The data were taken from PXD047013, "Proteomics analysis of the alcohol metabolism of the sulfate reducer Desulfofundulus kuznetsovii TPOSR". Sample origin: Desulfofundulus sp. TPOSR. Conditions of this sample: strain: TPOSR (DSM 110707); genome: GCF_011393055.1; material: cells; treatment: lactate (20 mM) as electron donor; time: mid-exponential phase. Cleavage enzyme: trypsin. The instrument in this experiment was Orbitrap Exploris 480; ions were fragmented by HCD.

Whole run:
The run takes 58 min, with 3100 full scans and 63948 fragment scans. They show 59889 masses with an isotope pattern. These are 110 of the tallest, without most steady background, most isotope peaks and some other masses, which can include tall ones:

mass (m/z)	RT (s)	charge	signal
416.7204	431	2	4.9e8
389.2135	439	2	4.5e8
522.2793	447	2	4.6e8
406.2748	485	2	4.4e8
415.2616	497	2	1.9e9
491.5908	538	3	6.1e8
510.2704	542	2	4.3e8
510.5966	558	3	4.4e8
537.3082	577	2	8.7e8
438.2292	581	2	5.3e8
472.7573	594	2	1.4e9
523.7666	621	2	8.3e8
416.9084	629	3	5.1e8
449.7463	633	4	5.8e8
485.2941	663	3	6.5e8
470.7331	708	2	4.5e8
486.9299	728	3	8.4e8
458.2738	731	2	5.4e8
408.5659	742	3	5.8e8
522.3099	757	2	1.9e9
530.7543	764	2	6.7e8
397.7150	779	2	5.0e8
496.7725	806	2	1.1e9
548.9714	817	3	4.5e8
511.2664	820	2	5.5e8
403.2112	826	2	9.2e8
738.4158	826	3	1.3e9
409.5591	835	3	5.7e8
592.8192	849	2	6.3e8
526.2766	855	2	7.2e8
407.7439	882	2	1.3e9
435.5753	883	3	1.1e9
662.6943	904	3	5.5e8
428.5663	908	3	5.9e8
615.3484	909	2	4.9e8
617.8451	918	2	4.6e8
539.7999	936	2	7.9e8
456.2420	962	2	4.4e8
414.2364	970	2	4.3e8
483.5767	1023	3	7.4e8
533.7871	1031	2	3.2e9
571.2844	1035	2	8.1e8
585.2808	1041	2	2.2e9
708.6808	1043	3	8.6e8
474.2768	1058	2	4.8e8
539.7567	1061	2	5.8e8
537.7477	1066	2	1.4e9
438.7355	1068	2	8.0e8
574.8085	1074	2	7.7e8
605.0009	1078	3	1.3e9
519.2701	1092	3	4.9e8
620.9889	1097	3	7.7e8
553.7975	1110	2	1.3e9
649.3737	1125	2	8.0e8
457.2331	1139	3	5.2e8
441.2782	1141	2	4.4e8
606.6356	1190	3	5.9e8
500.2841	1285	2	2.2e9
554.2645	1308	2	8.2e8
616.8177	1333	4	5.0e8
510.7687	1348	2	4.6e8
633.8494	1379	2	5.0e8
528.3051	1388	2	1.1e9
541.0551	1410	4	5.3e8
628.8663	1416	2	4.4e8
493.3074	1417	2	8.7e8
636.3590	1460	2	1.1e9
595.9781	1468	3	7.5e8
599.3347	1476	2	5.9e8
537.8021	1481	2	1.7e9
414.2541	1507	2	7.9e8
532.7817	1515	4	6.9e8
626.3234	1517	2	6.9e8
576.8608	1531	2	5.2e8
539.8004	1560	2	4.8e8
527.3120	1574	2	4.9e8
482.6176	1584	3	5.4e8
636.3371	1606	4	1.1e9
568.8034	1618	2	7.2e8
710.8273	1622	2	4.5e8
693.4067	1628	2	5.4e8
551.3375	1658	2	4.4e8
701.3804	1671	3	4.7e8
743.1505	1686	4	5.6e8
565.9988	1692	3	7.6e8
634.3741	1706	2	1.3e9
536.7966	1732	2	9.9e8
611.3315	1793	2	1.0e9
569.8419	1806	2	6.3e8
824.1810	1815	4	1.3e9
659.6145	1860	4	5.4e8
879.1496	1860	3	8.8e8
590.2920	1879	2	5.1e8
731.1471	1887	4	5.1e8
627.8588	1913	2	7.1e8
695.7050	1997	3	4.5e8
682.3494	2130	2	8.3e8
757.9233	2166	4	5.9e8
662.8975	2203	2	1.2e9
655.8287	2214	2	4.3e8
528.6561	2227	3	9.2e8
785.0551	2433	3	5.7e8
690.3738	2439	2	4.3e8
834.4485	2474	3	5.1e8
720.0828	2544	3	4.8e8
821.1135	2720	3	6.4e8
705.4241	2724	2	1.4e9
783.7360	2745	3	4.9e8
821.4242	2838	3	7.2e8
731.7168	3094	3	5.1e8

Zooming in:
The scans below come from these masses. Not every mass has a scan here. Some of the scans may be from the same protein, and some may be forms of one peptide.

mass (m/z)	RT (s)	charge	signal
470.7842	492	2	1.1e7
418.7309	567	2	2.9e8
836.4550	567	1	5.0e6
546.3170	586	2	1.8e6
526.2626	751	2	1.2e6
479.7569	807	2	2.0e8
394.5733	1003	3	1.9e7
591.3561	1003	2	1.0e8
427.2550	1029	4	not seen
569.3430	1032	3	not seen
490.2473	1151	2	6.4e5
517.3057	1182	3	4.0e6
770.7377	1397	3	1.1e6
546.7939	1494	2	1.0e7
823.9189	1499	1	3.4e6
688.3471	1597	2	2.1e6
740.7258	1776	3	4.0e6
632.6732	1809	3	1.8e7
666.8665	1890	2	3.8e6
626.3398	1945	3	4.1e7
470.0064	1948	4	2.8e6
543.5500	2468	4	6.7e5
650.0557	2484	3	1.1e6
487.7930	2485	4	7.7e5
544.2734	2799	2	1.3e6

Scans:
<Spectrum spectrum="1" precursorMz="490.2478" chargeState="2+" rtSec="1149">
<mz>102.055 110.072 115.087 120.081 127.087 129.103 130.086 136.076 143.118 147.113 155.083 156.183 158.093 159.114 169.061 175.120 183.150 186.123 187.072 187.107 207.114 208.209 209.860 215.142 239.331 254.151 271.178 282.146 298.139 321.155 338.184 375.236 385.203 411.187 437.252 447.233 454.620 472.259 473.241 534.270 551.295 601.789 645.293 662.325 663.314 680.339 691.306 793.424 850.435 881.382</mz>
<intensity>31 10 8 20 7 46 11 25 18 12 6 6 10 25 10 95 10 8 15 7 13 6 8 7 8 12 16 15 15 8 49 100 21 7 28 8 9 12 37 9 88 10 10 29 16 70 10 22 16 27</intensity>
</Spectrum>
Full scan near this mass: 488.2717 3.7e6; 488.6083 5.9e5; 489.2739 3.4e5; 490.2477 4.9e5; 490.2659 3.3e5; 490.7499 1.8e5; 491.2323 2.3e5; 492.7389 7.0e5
First choice: EGLDQVYR (almost certain)
Source protein: Nuclease SbcCD subunit D (sbcD, A0A6N7ISB3, Desulfofundulus thermobenzoicus)
Peak identities:
* 102.06 = a1
* 136.08 = Imm-Y
* 158.09 = y1-NH3
* 169.06 = b2-H2O
* 175.12 = y1
* 187.07 = b2
* 282.15 = b3-H2O
* 321.16 = y2-NH3
* 338.18 = y2
* 437.25 = y3
* 662.33 = y5-H2O
* 663.31 = y5-NH3
* 680.34 = y5
* 793.42 = y6

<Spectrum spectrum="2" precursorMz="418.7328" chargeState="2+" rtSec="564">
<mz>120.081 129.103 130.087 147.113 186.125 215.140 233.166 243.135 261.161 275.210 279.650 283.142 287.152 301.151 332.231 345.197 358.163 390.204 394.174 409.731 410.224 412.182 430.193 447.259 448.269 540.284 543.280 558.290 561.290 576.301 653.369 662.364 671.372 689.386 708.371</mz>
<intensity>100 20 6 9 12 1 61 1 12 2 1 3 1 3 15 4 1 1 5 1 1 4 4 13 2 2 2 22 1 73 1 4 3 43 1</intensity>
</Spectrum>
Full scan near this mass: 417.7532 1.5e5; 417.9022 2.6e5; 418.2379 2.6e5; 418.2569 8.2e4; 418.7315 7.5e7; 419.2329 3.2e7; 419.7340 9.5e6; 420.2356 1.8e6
First choice: FLEDGKK (almost certain)
Source protein: Large ribosomal subunit protein uL24 (rplX, A0A1M6G8N8, Desulfofundulus thermosubterraneus)
Peak identities:
* 120.08 = Imm-F
* 129.10 = y1-H2O
* 130.09 = y1-NH3
* 147.11 = y1
* 186.13 = int GK
* 215.14 = int LE-CO
* 233.17 = a2
* 243.14 = int LE
* 261.16 = b2
* 275.21 = y2
* 279.65 = y5-H2O(2+)
* 301.15 = int DGK
* 332.23 = y3
* 345.20 = y6(2+)
* 358.16 = int LED
* 390.20 = b3
* 430.19 = int EDGK
* 447.26 = y4
* 558.29 = y5-H2O
* 576.30 = y5
* 671.37 = y6-H2O
* 689.39 = y6

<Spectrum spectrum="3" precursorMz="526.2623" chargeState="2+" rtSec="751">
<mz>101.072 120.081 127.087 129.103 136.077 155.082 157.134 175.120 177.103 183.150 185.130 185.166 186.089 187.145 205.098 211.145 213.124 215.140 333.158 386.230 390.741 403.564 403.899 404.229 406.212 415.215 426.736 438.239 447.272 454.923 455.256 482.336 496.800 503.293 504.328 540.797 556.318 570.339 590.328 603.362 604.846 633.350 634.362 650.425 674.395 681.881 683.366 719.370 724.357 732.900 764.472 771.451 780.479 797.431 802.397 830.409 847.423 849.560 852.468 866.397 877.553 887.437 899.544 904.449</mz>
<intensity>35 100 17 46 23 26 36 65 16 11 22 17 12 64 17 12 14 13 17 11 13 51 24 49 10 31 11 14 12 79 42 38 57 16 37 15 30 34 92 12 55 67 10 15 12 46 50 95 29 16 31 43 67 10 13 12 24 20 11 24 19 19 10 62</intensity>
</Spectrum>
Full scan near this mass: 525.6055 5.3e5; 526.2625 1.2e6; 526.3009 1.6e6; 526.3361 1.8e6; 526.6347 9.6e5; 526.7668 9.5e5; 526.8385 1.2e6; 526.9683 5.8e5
First choice: FGQESVTQR (almost certain)
Source protein: Stage 0 sporulation protein A homolog (SAMN02745219_02223, A0A1M6I6U1, Desulfofundulus thermosubterraneus)
Peak identities:
* 101.07 = Imm-Q
* 120.08 = Imm-F
* 175.12 = y1
* 177.10 = a2
* 205.10 = b2
* 333.16 = b3
* 404.23 = y3
* 415.22 = y7-H2O(2+)
* 503.29 = y4
* 590.33 = y5
* 719.37 = y6
* 830.41 = y7-NH3
* 847.42 = y7
* 887.44 = y8-NH3
* 904.45 = y8

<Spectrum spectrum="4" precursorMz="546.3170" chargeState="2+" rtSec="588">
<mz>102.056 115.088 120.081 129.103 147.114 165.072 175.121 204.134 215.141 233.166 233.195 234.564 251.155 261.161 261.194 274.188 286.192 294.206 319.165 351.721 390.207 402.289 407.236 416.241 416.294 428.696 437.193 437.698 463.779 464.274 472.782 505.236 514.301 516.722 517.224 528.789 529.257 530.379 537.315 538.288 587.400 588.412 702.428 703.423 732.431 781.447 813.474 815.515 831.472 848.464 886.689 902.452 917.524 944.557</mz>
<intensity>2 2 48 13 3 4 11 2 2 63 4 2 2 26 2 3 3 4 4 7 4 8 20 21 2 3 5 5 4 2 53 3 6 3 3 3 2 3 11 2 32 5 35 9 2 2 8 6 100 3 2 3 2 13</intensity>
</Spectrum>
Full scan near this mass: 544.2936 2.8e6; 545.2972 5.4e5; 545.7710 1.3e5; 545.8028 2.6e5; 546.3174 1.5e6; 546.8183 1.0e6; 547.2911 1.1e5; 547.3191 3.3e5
Against scan 2, this peptide measures about 255.17 Da heavier. Shared peaks include that scan's b2 and b3. Shifted by that mass: that scan's y1 to 402.29 (y3 here), y2 to 530.38 (y4 here), y3 to 587.40 (y5 here), y4 to 702.43 (y6 here), y5 to 831.47 (y7 here).
First choice: FLEDGKKVR (almost certain)
Source protein: Large ribosomal subunit protein uL24 (rplX, A0A1M6G8N8, Desulfofundulus thermosubterraneus)
Peak identities:
* 102.06 = Imm-E
* 120.08 = Imm-F
* 175.12 = y1
* 233.17 = a2
* 261.16 = b2
* 274.19 = y2
* 294.21 = y5(2+)
* 351.72 = y6(2+)
* 390.21 = b3
* 402.29 = y3
* 407.24 = y7-H2O(2+)
* 416.24 = y7(2+)
* 463.78 = y8-H2O(2+)
* 464.27 = y8-NH3(2+)
* 472.78 = y8(2+)
* 505.24 = b4
* 530.38 = y4
* 537.32 = prec-H2O(2+)
* 587.40 = y5
* 702.43 = y6
* 813.47 = y7-H2O
* 831.47 = y7
* 917.52 = b8
* 944.56 = y8

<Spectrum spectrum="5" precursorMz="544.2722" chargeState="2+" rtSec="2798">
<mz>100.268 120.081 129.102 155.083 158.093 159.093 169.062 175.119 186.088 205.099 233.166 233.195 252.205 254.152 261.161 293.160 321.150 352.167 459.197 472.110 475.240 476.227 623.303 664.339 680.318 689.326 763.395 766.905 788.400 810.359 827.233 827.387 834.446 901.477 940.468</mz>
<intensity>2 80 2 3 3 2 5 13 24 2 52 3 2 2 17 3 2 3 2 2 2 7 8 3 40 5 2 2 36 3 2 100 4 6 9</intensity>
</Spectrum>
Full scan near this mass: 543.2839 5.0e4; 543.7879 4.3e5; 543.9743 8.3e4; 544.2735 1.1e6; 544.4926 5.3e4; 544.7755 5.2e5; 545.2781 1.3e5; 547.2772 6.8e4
First choice: FLFGFWDR (almost certain)
Source protein: TIGR00269 family protein (SAMN02745219_02461, A0A1M6IZD4, Desulfofundulus thermosubterraneus)
Peak identities:
* 120.08 = Imm-F
* 158.09 = y1-NH3
* 159.09 = Imm-W
* 175.12 = y1
* 205.10 = int FG
* 233.17 = a2
* 261.16 = b2
* 352.17 = int FGF
* 459.20 = y3-NH3
* 476.23 = y3
* 680.32 = y5
* 810.36 = y6-NH3
* 827.39 = y6
* 940.47 = y7

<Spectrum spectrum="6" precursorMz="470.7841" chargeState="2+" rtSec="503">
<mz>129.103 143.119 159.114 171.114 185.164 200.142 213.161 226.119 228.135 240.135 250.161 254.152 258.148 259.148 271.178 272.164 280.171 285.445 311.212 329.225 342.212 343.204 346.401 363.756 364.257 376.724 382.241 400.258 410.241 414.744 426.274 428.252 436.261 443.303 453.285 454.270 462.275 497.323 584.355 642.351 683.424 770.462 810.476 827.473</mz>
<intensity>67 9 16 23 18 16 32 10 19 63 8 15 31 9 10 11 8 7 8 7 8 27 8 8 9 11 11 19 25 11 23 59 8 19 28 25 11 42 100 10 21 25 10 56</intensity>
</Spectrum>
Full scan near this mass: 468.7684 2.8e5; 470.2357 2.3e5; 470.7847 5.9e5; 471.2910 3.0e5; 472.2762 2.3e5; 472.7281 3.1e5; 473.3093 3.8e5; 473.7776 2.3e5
First choice: LGSVSPRPK (almost certain)
Source protein: Stage 0 sporulation protein A homolog (SAMN02745219_02223, A0A1M6I6U1, Desulfofundulus thermosubterraneus)
Peak identities:
* 129.10 = y1-H2O
* 143.12 = a2
* 171.11 = b2
* 240.14 = b3-H2O
* 258.15 = b3
* 342.21 = y6(2+)
* 376.72 = y7-H2O(2+)
* 462.28 = prec-NH3(2+)
* 497.32 = y4
* 584.36 = y5
* 683.42 = y6
* 770.46 = y7
* 827.47 = y8

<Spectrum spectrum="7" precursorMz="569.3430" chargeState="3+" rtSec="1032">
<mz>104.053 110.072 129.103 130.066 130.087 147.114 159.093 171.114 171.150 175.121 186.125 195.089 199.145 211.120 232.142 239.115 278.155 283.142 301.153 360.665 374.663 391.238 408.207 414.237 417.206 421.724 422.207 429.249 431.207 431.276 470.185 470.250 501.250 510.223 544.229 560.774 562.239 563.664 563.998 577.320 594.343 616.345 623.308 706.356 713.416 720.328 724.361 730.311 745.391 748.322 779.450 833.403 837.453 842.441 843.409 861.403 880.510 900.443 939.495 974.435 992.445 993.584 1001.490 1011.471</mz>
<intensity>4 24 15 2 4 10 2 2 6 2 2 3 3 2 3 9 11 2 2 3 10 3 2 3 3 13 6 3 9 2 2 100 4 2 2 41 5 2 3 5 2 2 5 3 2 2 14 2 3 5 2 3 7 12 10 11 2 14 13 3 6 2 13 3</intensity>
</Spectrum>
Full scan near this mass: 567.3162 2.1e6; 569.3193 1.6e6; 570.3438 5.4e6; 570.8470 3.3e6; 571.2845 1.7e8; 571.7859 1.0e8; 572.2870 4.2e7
First choice: KGDTVLVLTGKYAGKR (highly likely)
Source protein: Large ribosomal subunit protein uL24 (rplX, A0A1M6G8N8, Desulfofundulus thermosubterraneus)
Peak identities:
* 175.12 = y1
* 186.13 = b2
* 283.14 = b3-H2O
* 301.15 = b3
* 431.28 = y4
* 563.66 = prec-NH3(3+)
* 564.00 = prec-NH3(3+) iso1
* 577.32 = y5-NH3
* 594.34 = y5
* 713.42 = b7
* 779.45 = y7
* 880.51 = y8
* 993.58 = y9

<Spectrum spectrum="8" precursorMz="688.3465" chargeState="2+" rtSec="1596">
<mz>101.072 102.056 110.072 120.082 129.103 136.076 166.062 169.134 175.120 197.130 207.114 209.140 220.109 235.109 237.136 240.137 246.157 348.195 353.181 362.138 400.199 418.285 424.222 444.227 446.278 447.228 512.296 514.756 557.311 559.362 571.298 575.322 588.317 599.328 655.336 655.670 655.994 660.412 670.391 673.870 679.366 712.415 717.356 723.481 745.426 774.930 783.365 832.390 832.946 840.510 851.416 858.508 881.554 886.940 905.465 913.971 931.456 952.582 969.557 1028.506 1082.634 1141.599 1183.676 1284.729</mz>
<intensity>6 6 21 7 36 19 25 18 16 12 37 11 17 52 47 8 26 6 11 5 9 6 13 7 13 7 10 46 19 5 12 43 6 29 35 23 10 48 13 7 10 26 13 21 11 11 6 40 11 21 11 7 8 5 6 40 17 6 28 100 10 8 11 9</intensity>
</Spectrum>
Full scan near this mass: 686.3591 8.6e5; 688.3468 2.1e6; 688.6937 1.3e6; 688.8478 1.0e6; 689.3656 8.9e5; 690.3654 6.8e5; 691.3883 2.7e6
First choice: AYLPVDENLDAR (almost certain)
Source protein: Ribosomal protein L11 methyltransferase (prmA, A0A1M6AB36, Desulfofundulus thermosubterraneus)
Peak identities:
* 102.06 = Imm-E
* 136.08 = Imm-Y
* 175.12 = y1
* 207.11 = a2
* 235.11 = b2
* 246.16 = y2
* 348.20 = b3
* 514.76 = y9(2+)
* 571.30 = y10(2+)
* 588.32 = y5
* 717.36 = y6
* 832.39 = y7
* 931.46 = y8
* 1028.51 = y9
* 1141.60 = y10

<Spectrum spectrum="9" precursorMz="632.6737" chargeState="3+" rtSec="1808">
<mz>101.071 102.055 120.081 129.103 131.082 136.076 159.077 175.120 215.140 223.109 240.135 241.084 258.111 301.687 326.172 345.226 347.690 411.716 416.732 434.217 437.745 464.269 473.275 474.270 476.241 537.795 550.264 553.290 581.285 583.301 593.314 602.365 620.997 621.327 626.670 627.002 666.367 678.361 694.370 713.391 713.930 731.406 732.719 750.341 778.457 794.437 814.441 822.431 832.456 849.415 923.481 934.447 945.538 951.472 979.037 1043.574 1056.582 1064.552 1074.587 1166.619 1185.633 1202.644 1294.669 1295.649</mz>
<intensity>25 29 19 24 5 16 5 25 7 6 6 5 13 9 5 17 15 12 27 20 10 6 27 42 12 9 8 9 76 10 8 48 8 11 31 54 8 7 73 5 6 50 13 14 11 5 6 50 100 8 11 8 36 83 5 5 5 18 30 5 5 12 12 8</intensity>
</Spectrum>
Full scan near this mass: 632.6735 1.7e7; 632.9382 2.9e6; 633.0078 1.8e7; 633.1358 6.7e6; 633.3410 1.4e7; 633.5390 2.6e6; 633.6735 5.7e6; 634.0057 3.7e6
First choice: GATSLTYKELINSLEEK (less likely); or TKFVTMNEIAERLESK (less likely)
Source protein: TIGR00269 family protein (SAMN02745219_02461, A0A1M6IZD4, Desulfofundulus thermosubterraneus), if the peptide is right
Peak identities for the leading candidate:
* 101.07 = a2
* 102.06 = Imm-E
* 129.10 = y1-H2O
* 136.08 = Imm-Y
* 215.14 = int LT
* 411.72 = b8(2+)
* 416.73 = y7(2+)
* 464.27 = y8-H2O(2+)
* 473.28 = y8(2+)
* 476.24 = b9(2+)
* 537.80 = y9(2+)
* 593.31 = y10-NH3(2+)
* 626.67 = prec-H2O(3+)
* 627.00 = prec-NH3(3+)
* 814.44 = y7-H2O
* 822.43 = b8
* 832.46 = y7
* 934.45 = b9-NH3
* 945.54 = y8
* 951.47 = b9
* 1064.55 = b10
* 1074.59 = y9
* 1185.63 = y10-NH3
* 1202.64 = y10

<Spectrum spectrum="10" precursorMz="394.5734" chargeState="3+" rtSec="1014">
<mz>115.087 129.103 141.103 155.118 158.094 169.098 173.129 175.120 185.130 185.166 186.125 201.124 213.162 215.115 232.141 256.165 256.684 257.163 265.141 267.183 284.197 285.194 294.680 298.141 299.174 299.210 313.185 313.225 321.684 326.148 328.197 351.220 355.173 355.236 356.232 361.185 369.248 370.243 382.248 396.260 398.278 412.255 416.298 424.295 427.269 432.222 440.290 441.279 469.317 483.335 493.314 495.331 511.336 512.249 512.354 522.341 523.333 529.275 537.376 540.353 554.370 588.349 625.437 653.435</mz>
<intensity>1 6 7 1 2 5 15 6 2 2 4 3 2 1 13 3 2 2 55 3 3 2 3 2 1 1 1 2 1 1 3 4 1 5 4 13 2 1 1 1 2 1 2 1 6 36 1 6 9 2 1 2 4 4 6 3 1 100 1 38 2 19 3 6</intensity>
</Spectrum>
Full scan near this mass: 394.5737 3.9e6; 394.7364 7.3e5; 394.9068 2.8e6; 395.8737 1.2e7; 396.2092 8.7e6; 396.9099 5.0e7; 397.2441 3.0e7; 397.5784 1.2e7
First choice: GKVLAALPAEGR (almost certain)
Source protein: Large ribosomal subunit protein uL24 (rplX, A0A1M6G8N8, Desulfofundulus thermosubterraneus)
Peak identities:
* 158.09 = y1-NH3
* 169.10 = b2-NH3
* 175.12 = y1
* 185.13 = int LA
* 185.17 = int VL-CO
* 186.13 = b2
* 213.16 = int VL
* 215.12 = y2-NH3
* 232.14 = y2
* 256.17 = int LAA
* 265.14 = y5(2+)
* 267.18 = b3-H2O
* 284.20 = int VLA
* 285.19 = b3
* 298.14 = int PAE
* 321.68 = y6(2+)
* 355.24 = int VLAA
* 361.19 = y3
* 398.28 = b4
* 432.22 = y4
* 469.32 = b5
* 512.25 = y5-NH3
* 512.35 = a6
* 522.34 = b6-H2O
* 529.28 = y5
* 540.35 = b6
* 653.44 = b7

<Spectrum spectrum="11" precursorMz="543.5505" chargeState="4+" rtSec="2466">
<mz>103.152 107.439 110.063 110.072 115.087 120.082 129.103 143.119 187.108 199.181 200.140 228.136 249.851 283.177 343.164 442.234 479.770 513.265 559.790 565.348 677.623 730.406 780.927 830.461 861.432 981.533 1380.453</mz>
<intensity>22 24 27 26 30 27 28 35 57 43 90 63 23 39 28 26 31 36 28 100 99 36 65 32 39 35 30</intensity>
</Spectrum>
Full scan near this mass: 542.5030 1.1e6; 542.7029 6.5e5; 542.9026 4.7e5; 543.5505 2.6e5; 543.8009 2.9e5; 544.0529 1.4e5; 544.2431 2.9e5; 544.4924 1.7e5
First choice: NLDVAVTNIIHEMGVPAHIK (highly likely)
Source protein: Stage 0 sporulation protein A homolog (SAMN02745219_02223, A0A1M6I6U1, Desulfofundulus thermosubterraneus)
Peak identities:
* 110.07 = Imm-H
* 129.10 = y1-H2O
* 200.14 = a2
* 228.14 = b2
* 283.18 = y5(2+)
* 343.16 = b3
* 442.23 = b4
* 513.27 = b5
* 559.79 = y10(2+)
* 565.35 = y5
* 981.53 = y9

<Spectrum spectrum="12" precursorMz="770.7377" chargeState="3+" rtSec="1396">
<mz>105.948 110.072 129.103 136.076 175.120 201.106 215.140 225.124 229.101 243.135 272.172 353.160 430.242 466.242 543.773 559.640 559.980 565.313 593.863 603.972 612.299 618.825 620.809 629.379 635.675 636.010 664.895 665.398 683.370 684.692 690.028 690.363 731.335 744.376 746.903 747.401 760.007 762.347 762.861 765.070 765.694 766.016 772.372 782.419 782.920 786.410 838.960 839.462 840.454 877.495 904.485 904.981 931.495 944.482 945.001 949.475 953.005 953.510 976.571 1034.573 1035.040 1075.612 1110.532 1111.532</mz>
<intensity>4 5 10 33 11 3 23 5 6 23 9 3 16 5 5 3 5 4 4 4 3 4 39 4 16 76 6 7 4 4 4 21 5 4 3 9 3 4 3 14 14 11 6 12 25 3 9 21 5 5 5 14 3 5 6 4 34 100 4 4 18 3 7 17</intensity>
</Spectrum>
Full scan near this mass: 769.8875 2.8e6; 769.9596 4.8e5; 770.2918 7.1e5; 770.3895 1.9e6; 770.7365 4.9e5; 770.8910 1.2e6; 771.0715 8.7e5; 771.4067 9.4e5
First choice: ELYPMIAQKYQTTPSRVER (highly likely)
Source protein: Stage 0 sporulation protein A homolog (SAMN02745219_02223, A0A1M6I6U1, Desulfofundulus thermosubterraneus)
Peak identities:
* 136.08 = Imm-Y
* 175.12 = y1
* 215.14 = a2
* 225.12 = b2-H2O
* 243.14 = b2
* 618.83 = y10(2+)
* 635.68 = y16(3+)
* 690.03 = y17(3+)
* 746.90 = y12(2+)
* 765.07 = prec-NH3(3+)
* 782.42 = y13(2+)
* 838.96 = y14(2+)
* 904.49 = y15(2+)
* 944.48 = y16-NH3(2+)
* 953.01 = y16(2+)

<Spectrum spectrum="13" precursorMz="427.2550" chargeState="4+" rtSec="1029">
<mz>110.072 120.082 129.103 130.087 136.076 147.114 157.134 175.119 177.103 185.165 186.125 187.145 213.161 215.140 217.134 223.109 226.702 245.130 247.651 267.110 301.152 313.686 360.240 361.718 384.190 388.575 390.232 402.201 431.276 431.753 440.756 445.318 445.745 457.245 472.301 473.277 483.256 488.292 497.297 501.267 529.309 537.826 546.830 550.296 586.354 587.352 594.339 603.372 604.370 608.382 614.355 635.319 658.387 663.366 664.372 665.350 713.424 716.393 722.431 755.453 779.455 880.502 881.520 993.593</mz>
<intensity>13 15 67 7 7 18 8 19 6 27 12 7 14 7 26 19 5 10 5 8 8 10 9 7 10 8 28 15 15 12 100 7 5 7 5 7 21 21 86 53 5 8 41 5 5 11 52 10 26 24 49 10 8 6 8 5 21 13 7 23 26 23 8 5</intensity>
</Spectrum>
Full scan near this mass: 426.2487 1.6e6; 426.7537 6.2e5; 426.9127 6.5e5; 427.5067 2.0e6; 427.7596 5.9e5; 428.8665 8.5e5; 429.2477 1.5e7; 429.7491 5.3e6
The same neutral mass as scan 7, at another charge and at about the same time. The peaks in common include scan 7's b3, b7, y1, y4, y5, y7, y8 and y9.
First choice: KGDTVLVLTGKYAGKR (almost certain)
Source protein: Large ribosomal subunit protein uL24 (rplX, A0A1M6G8N8, Desulfofundulus thermosubterraneus)
Peak identities:
* 136.08 = Imm-Y
* 175.12 = y1
* 185.17 = int VL-CO
* 186.13 = b2
* 187.15 = int LT-CO
* 213.16 = int VL
* 215.14 = int LT
* 301.15 = b3
* 360.24 = y3
* 361.72 = y6(2+)
* 384.19 = b4-H2O
* 390.23 = y7(2+)
* 402.20 = b4
* 431.28 = y4
* 431.75 = y8-H2O(2+)
* 440.76 = y8(2+)
* 473.28 = a5
* 483.26 = b5-H2O
* 488.29 = y9-H2O(2+)
* 497.30 = y9(2+)
* 501.27 = b5
* 537.83 = y10-H2O(2+)
* 546.83 = y10(2+)
* 586.35 = a6
* 594.34 = y5
* 603.37 = y11(2+)
* 614.36 = b6
* 713.42 = b7
* 722.43 = y6
* 779.46 = y7
* 880.50 = y8
* 993.59 = y9

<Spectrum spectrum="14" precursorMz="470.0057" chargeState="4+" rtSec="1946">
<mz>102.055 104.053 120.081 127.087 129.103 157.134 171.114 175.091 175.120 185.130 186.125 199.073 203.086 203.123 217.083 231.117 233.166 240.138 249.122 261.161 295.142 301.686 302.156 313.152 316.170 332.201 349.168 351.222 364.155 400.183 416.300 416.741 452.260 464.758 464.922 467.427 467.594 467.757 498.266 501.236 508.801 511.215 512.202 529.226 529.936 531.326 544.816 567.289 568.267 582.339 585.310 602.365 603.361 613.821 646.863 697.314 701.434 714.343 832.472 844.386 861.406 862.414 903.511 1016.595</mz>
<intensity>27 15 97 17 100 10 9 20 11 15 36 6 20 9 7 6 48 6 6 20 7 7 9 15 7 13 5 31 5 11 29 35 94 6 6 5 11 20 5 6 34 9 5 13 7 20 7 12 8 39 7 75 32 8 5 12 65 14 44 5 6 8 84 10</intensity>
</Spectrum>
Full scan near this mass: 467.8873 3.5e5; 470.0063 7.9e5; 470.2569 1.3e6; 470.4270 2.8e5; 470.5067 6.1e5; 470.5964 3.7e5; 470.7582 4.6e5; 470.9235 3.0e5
First choice: GKPTNSEFIAMVADKLR (almost certain)
Source protein: Stage 0 sporulation protein A homolog (SAMN02745219_02223, A0A1M6I6U1, Desulfofundulus thermosubterraneus)
Peak identities:
* 102.06 = Imm-E
* 104.05 = Imm-M
* 120.08 = Imm-F
* 157.13 = int IA-CO
* 171.11 = int VA
* 175.09 = int AM-CO
* 175.12 = y1
* 185.13 = int IA
* 186.13 = b2
* 199.07 = int SE-H2O
* 203.09 = int AM
* 203.12 = int MV-CO
* 217.08 = int SE
* 231.12 = int MV
* 233.17 = int FI-CO
* 261.16 = int FI
* 295.14 = int PTN-H2O
* 301.69 = y5(2+)
* 302.16 = int AMV
* 313.15 = int PTN
* 316.17 = int IAM
* 332.20 = int FIA
* 349.17 = b7-NH3(2+)
* 351.22 = y6(2+)
* 364.16 = int SEF
* 400.18 = int PTNS
* 416.30 = y3
* 416.74 = y7(2+)
* 452.26 = y8(2+)
* 498.27 = b5
* 508.80 = y9(2+)
* 529.23 = int PTNSE
* 531.33 = y4
* 567.29 = b6-H2O
* 582.34 = y10(2+)
* 585.31 = b6
* 602.37 = y5
* 646.86 = y11(2+)
* 697.31 = b7-NH3
* 701.43 = y6
* 714.34 = b7
* 832.47 = y7
* 844.39 = b8-NH3
* 861.41 = b8
* 903.51 = y8
* 1016.60 = y9

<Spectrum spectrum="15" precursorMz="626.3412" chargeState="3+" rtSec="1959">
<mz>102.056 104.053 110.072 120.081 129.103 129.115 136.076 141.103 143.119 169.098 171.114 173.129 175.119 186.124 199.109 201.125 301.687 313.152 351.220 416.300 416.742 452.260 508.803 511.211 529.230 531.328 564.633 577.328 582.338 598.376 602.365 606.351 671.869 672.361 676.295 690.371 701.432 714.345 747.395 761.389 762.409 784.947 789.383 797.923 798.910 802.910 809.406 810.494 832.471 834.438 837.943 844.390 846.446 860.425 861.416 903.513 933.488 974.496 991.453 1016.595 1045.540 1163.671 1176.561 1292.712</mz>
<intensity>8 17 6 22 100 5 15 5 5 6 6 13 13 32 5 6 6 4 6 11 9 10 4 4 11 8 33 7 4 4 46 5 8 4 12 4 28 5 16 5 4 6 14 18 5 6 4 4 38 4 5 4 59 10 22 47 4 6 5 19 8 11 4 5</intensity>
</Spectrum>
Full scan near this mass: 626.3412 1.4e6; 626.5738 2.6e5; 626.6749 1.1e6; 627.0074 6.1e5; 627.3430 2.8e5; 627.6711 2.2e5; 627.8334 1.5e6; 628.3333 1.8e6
The same neutral mass as scan 14, at another charge and at about the same time. Recurring here: that scan's y6(2+), y7, y7(2+), y8, y8(2+), y9, y9(2+) and y10(2+).
First choice: GKPTNSEFIAMVADKLR (almost certain)
Source protein: Stage 0 sporulation protein A homolog (SAMN02745219_02223, A0A1M6I6U1, Desulfofundulus thermosubterraneus)
Peak identities:
* 102.06 = Imm-E
* 104.05 = Imm-M
* 120.08 = Imm-F
* 129.12 = Imm-R
* 143.12 = int VA-CO
* 169.10 = b2-NH3
* 171.11 = int VA
* 175.12 = y1
* 186.12 = b2
* 199.11 = int PT
* 301.69 = y5(2+)
* 313.15 = int PTN
* 351.22 = y6(2+)
* 416.30 = y3
* 416.74 = y7(2+)
* 452.26 = y8(2+)
* 508.80 = y9(2+)
* 529.23 = int PTNSE
* 531.33 = y4
* 564.63 = y15(3+)
* 582.34 = y10(2+)
* 602.37 = y5
* 676.30 = int PTNSEF
* 690.37 = y12(2+)
* 701.43 = y6
* 714.35 = b7
* 747.40 = y13(2+)
* 797.92 = y14(2+)
* 832.47 = y7
* 837.94 = y15-NH3(2+)
* 844.39 = b8-NH3
* 846.45 = y15(2+)
* 861.42 = b8
* 903.51 = y8
* 974.50 = b9
* 1016.60 = y9
* 1045.54 = b10
* 1163.67 = y10
* 1292.71 = y11

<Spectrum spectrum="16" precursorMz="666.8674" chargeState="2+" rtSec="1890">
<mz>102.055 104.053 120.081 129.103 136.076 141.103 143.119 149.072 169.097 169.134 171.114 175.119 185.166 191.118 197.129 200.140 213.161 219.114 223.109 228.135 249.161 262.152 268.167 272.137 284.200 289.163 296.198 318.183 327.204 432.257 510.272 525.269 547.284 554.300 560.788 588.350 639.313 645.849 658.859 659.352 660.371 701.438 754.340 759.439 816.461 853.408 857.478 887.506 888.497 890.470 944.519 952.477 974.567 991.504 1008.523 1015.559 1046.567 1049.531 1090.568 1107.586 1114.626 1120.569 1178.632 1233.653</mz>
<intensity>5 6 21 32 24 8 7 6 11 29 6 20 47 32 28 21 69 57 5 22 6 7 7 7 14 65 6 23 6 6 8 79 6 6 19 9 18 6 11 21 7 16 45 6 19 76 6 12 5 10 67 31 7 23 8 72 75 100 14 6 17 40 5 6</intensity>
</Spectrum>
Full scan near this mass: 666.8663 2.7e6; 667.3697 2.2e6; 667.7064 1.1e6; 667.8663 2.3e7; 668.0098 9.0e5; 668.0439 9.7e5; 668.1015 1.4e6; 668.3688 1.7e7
First choice: VLAPVVDEFTSR (almost certain)
Source protein: Pyridine nucleotide-disulphide oxidoreductase (SAMN02745219_02637, A0A1M6JL04, Desulfofundulus thermosubterraneus)
Peak identities:
* 102.06 = Imm-E
* 120.08 = Imm-F
* 141.10 = int AP-CO
* 169.10 = int AP
* 169.13 = int PV-CO
* 175.12 = y1
* 185.17 = a2
* 197.13 = int PV
* 213.16 = b2
* 262.15 = y2
* 268.17 = int APV
* 284.20 = b3
* 296.20 = int PVV
* 510.27 = y4
* 525.27 = y9(2+)
* 560.79 = y10(2+)
* 639.31 = y5
* 754.34 = y6
* 853.41 = y7
* 952.48 = y8
* 1049.53 = y9
* 1120.57 = y10
* 1233.65 = y11

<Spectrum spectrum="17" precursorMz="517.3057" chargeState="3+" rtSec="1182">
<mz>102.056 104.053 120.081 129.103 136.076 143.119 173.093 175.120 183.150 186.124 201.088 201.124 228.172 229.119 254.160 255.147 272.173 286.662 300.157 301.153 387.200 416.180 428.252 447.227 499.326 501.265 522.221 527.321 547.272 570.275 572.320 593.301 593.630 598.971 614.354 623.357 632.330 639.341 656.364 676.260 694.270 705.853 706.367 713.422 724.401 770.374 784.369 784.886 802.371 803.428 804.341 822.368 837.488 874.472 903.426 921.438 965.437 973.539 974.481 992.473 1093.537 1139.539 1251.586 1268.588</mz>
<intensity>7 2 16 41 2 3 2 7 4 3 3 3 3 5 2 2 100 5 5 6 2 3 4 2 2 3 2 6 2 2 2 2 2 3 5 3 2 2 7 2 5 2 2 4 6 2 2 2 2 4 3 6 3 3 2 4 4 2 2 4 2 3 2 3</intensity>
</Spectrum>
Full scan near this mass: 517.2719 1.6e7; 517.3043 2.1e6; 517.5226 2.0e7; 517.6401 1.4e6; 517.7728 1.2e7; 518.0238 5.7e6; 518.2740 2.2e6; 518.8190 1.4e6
Relative to scan 13, the neutral mass is about 156.10 Da lighter. Shared peaks include scan 13's b2, b3, b5, b6 and b7. Shifted by that mass: scan 13's y7 to 623.36 (y6 here), y8 to 724.40 (y7 here), y9 to 837.49 (y8 here).
First choice: KGDTVLVLTGKYAGK (highly likely)
Source protein: Large ribosomal subunit protein uL24 (rplX, A0A1M6G8N8, Desulfofundulus thermosubterraneus)
Peak identities:
* 129.10 = y1-H2O
* 136.08 = Imm-Y
* 186.12 = b2
* 301.15 = b3
* 501.27 = b5
* 614.35 = b6
* 623.36 = y6
* 713.42 = b7
* 724.40 = y7
* 837.49 = y8
Apparently also in the isolation window: KVEAVEFAVKYDDGKDPR, 4+, precursor 517.27. Ions: y1 175.12, b2 228.17, y2 272.17, y3 387.20, b4 428.25, b5 527.32, y5 572.32, b6 656.36, y7 802.37, b7 803.43, b8 874.47, y8 965.44, b9 973.54, y9 1093.54

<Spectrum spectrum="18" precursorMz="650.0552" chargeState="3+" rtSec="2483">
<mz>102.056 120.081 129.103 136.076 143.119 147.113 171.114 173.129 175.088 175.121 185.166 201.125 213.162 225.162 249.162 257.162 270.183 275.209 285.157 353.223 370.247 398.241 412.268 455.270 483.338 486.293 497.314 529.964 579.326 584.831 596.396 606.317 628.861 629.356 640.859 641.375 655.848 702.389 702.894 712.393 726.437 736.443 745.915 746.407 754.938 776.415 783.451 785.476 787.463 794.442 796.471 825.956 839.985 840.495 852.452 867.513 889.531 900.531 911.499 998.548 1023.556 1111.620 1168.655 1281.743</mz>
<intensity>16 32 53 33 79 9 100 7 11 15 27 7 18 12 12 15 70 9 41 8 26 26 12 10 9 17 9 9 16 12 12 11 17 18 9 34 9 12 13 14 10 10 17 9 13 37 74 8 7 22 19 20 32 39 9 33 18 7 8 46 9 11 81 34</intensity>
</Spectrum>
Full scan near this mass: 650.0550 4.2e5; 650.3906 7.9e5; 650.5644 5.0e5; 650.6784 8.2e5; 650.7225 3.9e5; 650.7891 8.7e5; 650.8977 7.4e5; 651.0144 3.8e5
First choice: AVVLGGGIIGLMAAEALHKK (almost certain)
Source protein: Pyridine nucleotide-disulphide oxidoreductase (SAMN02745219_02637, A0A1M6JL04, Desulfofundulus thermosubterraneus)
Peak identities:
* 102.06 = Imm-E
* 129.10 = y1-H2O
* 143.12 = a2
* 147.11 = y1
* 171.11 = b2
* 185.17 = int VL-CO
* 213.16 = int VL
* 270.18 = b3
* 275.21 = y2
* 285.16 = int LGGG
* 412.27 = y3
* 497.31 = b6
* 584.83 = y11(2+)
* 596.40 = y5
* 641.38 = y12(2+)
* 726.44 = y14(2+)
* 754.94 = y15(2+)
* 783.45 = y16(2+)
* 796.47 = y7
* 839.99 = y17(2+)
* 867.51 = y8
* 889.53 = y18(2+)
* 998.55 = y9
* 1111.62 = y10
* 1168.66 = y11
* 1281.74 = y12

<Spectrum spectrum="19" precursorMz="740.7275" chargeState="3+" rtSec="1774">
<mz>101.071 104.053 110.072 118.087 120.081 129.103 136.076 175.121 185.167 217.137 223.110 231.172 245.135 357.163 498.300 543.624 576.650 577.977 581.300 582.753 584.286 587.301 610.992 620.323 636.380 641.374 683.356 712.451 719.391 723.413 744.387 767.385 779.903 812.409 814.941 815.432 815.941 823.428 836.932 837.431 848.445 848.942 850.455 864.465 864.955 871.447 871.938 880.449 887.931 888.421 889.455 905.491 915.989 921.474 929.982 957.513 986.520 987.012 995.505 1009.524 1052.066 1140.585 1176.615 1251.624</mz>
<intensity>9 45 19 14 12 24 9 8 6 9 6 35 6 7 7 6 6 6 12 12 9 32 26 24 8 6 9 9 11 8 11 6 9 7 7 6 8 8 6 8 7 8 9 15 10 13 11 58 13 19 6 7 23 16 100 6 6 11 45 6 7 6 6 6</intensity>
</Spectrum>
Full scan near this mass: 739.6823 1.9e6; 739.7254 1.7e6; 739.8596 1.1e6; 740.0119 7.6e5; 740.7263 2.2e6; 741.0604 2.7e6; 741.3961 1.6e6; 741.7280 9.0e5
First choice: MPQGGIVEKEAPIHASNVMLV (almost certain)
Source protein: Large ribosomal subunit protein uL24 (rplX, A0A1M6G8N8, Desulfofundulus thermosubterraneus)
Peak identities:
* 101.07 = Imm-Q
* 104.05 = Imm-M
* 110.07 = Imm-H
* 118.09 = y1
* 217.14 = int ML-CO
* 231.17 = y2
* 245.14 = int ML
* 357.16 = b3
* 584.29 = b6
* 620.32 = int PIHASN
* 683.36 = b7
* 744.39 = b14(2+)
* 779.90 = b15(2+)
* 812.41 = b8
* 823.43 = b16(2+)
* 871.45 = b17-H2O(2+)
* 871.94 = b17-NH3(2+)
* 880.45 = b17(2+)
* 921.47 = b18-NH3(2+)
* 929.98 = b18(2+)
* 995.51 = b19(2+)
* 1052.07 = b20(2+)
* 1140.59 = b11

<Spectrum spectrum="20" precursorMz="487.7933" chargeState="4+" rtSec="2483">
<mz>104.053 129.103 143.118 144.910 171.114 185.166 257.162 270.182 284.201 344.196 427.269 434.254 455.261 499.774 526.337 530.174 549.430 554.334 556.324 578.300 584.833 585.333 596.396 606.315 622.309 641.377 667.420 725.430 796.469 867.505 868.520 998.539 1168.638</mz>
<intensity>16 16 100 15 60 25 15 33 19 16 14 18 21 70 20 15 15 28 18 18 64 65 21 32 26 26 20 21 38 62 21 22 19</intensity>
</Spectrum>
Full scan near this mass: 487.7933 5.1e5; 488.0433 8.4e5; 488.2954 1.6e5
Same neutral mass as scan 18, in a different charge state and at about the same time. Shared peaks include scan 18's b3, y5, y7, y8, y9, y11, y11(2+) and y12(2+).
First choice: AVVLGGGIIGLMAAEALHKK (almost certain)
Source protein: Pyridine nucleotide-disulphide oxidoreductase (SAMN02745219_02637, A0A1M6JL04, Desulfofundulus thermosubterraneus)
Peak identities:
* 104.05 = Imm-M
* 129.10 = y1-H2O
* 143.12 = a2
* 171.11 = b2
* 270.18 = b3
* 434.25 = y8(2+)
* 499.77 = y9(2+)
* 526.34 = a7
* 554.33 = b7
* 556.32 = y10(2+)
* 584.83 = y11(2+)
* 585.33 = y11(2+) iso1
* 596.40 = y5
* 641.38 = y12(2+)
* 667.42 = b8
* 725.43 = y6
* 796.47 = y7
* 867.51 = y8
* 998.54 = y9
* 1168.64 = y11

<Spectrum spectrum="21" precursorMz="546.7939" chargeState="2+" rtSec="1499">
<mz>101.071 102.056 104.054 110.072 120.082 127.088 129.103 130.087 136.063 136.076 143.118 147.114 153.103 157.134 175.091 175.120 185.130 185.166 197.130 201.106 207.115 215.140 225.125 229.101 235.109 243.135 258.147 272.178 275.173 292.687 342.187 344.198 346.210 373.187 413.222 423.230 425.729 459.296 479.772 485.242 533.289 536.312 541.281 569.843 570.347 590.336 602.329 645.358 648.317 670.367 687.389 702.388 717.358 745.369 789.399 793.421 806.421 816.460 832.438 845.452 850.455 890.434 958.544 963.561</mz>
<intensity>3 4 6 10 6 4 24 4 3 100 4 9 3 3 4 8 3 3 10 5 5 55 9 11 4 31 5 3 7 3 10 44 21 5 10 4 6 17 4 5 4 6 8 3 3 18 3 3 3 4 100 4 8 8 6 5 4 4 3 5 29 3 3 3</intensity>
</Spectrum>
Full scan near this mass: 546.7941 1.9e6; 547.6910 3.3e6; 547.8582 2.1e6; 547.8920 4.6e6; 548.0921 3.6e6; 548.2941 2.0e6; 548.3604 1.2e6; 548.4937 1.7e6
First choice: ELYPMIAQK (almost certain)
Source protein: Stage 0 sporulation protein A homolog (SAMN02745219_02223, A0A1M6I6U1, Desulfofundulus thermosubterraneus)
Peak identities:
* 101.07 = Imm-Q
* 102.06 = a1
* 104.05 = Imm-M
* 129.10 = y1-H2O
* 130.09 = y1-NH3
* 136.08 = Imm-Y
* 147.11 = y1
* 157.13 = int IA-CO
* 185.13 = int IA
* 201.11 = int PM-CO
* 215.14 = a2
* 225.13 = b2-H2O
* 229.10 = int PM
* 243.14 = b2
* 258.15 = y2-NH3
* 275.17 = y2
* 342.19 = int PMI
* 344.20 = y6(2+)
* 346.21 = y3
* 413.22 = int PMIA
* 425.73 = y7(2+)
* 459.30 = y4
* 485.24 = b4-H2O
* 541.28 = int PMIAQ
* 590.34 = y5
* 670.37 = y6-NH3
* 687.39 = y6
* 850.46 = y7

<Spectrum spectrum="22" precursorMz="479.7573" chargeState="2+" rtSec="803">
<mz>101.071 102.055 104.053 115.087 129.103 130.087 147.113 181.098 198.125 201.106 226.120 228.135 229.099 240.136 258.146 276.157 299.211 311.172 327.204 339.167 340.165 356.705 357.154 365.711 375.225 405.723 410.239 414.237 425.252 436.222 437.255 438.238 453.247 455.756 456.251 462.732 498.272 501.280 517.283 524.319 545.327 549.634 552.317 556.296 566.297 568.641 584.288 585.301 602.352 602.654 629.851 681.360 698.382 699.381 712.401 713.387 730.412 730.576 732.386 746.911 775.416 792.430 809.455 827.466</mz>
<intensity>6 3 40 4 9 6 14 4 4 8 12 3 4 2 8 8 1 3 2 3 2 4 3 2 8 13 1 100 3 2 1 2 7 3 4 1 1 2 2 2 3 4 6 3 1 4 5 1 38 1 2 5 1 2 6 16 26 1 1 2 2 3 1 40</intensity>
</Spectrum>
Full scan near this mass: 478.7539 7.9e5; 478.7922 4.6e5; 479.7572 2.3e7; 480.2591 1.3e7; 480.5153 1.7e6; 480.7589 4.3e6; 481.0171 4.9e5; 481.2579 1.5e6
First choice: MPQGGIVEK (almost certain)
Source protein: Large ribosomal subunit protein uL24 (rplX, A0A1M6G8N8, Desulfofundulus thermosubterraneus)
Peak identities:
* 101.07 = Imm-Q
* 102.06 = Imm-E
* 104.05 = Imm-M
* 129.10 = y1-H2O
* 130.09 = y1-NH3
* 147.11 = y1
* 198.13 = int PQ-CO
* 201.11 = a2
* 226.12 = int PQ
* 228.14 = int GGI
* 229.10 = b2
* 258.15 = y2-H2O
* 276.16 = y2
* 327.20 = int GGIV
* 340.17 = int PQGG
* 356.71 = y7-H2O(2+)
* 365.71 = y7(2+)
* 375.23 = y3
* 405.72 = y8-NH3(2+)
* 414.24 = y8(2+)
* 453.25 = int PQGGI
* 545.33 = y5
* 552.32 = int PQGGIV
* 556.30 = a6
* 584.29 = b6
* 602.35 = y6
* 712.40 = y7-H2O
* 713.39 = y7-NH3
* 730.41 = y7
* 809.46 = y8-H2O
* 827.47 = y8

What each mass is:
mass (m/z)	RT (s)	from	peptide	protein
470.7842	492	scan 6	LGSVSPRPK	Stage 0 sporulation protein A homolog (A0A1M6I6U1)
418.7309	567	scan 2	FLEDGKK	rplX
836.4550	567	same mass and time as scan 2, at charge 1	FLEDGKK	rplX
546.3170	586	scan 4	FLEDGKKVR	rplX
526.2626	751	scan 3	FGQESVTQR	Stage 0 sporulation protein A homolog (A0A1M6I6U1)
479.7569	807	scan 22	MPQGGIVEK	rplX
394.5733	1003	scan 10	GKVLAALPAEGR	rplX
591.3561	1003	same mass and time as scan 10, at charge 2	GKVLAALPAEGR	rplX
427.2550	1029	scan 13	KGDTVLVLTGKYAGKR	rplX
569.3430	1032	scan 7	KGDTVLVLTGKYAGKR	rplX
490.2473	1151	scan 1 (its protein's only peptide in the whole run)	EGLDQVYR	sbcD (rests on one peptide)
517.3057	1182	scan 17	KGDTVLVLTGKYAGK	rplX
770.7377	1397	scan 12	ELYPMIAQKYQTTPSRVER	Stage 0 sporulation protein A homolog (A0A1M6I6U1)
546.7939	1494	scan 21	ELYPMIAQK	Stage 0 sporulation protein A homolog (A0A1M6I6U1)
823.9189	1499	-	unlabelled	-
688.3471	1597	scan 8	AYLPVDENLDAR	prmA
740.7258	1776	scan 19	MPQGGIVEKEAPIHASNVMLV	rplX
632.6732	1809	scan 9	GATSLTYKELINSLEEK (only a guess)	TIGR00269 family protein (A0A1M6IZD4), if the peptide is right
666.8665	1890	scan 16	VLAPVVDEFTSR	Pyridine nucleotide-disulphide oxidoreductase (A0A1M6JL04)
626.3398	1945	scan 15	GKPTNSEFIAMVADKLR	Stage 0 sporulation protein A homolog (A0A1M6I6U1)
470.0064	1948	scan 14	GKPTNSEFIAMVADKLR	Stage 0 sporulation protein A homolog (A0A1M6I6U1)
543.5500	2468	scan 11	NLDVAVTNIIHEMGVPAHIK	Stage 0 sporulation protein A homolog (A0A1M6I6U1)
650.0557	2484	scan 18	AVVLGGGIIGLMAAEALHKK	Pyridine nucleotide-disulphide oxidoreductase (A0A1M6JL04)
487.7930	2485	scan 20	AVVLGGGIIGLMAAEALHKK	Pyridine nucleotide-disulphide oxidoreductase (A0A1M6JL04)
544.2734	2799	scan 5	FLFGFWDR	TIGR00269 family protein (A0A1M6IZD4)

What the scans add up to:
- Scans 2, 4, 7, 10, 13, 17, 19 and 22: 7 peptides of Large ribosomal subunit protein uL24 (rplX, A0A1M6G8N8, Desulfofundulus thermosubterraneus). These scans cover residues 8-35, 54-74 and 88-96 of its 106 residues.
- Scans 3, 6, 11, 12, 14, 15 and 21: 6 peptides of Stage 0 sporulation protein A homolog (SAMN02745219_02223, A0A1M6I6U1, Desulfofundulus thermosubterraneus). These scans cover residues 73-81, 88-96, 139-158, 183-201 and 232-248 of its 254 residues.
- Scans 16, 18 and 20: 2 peptides of Pyridine nucleotide-disulphide oxidoreductase (SAMN02745219_02637, A0A1M6JL04, Desulfofundulus thermosubterraneus). These scans cover residues 149-168 and 181-192 of its 435 residues.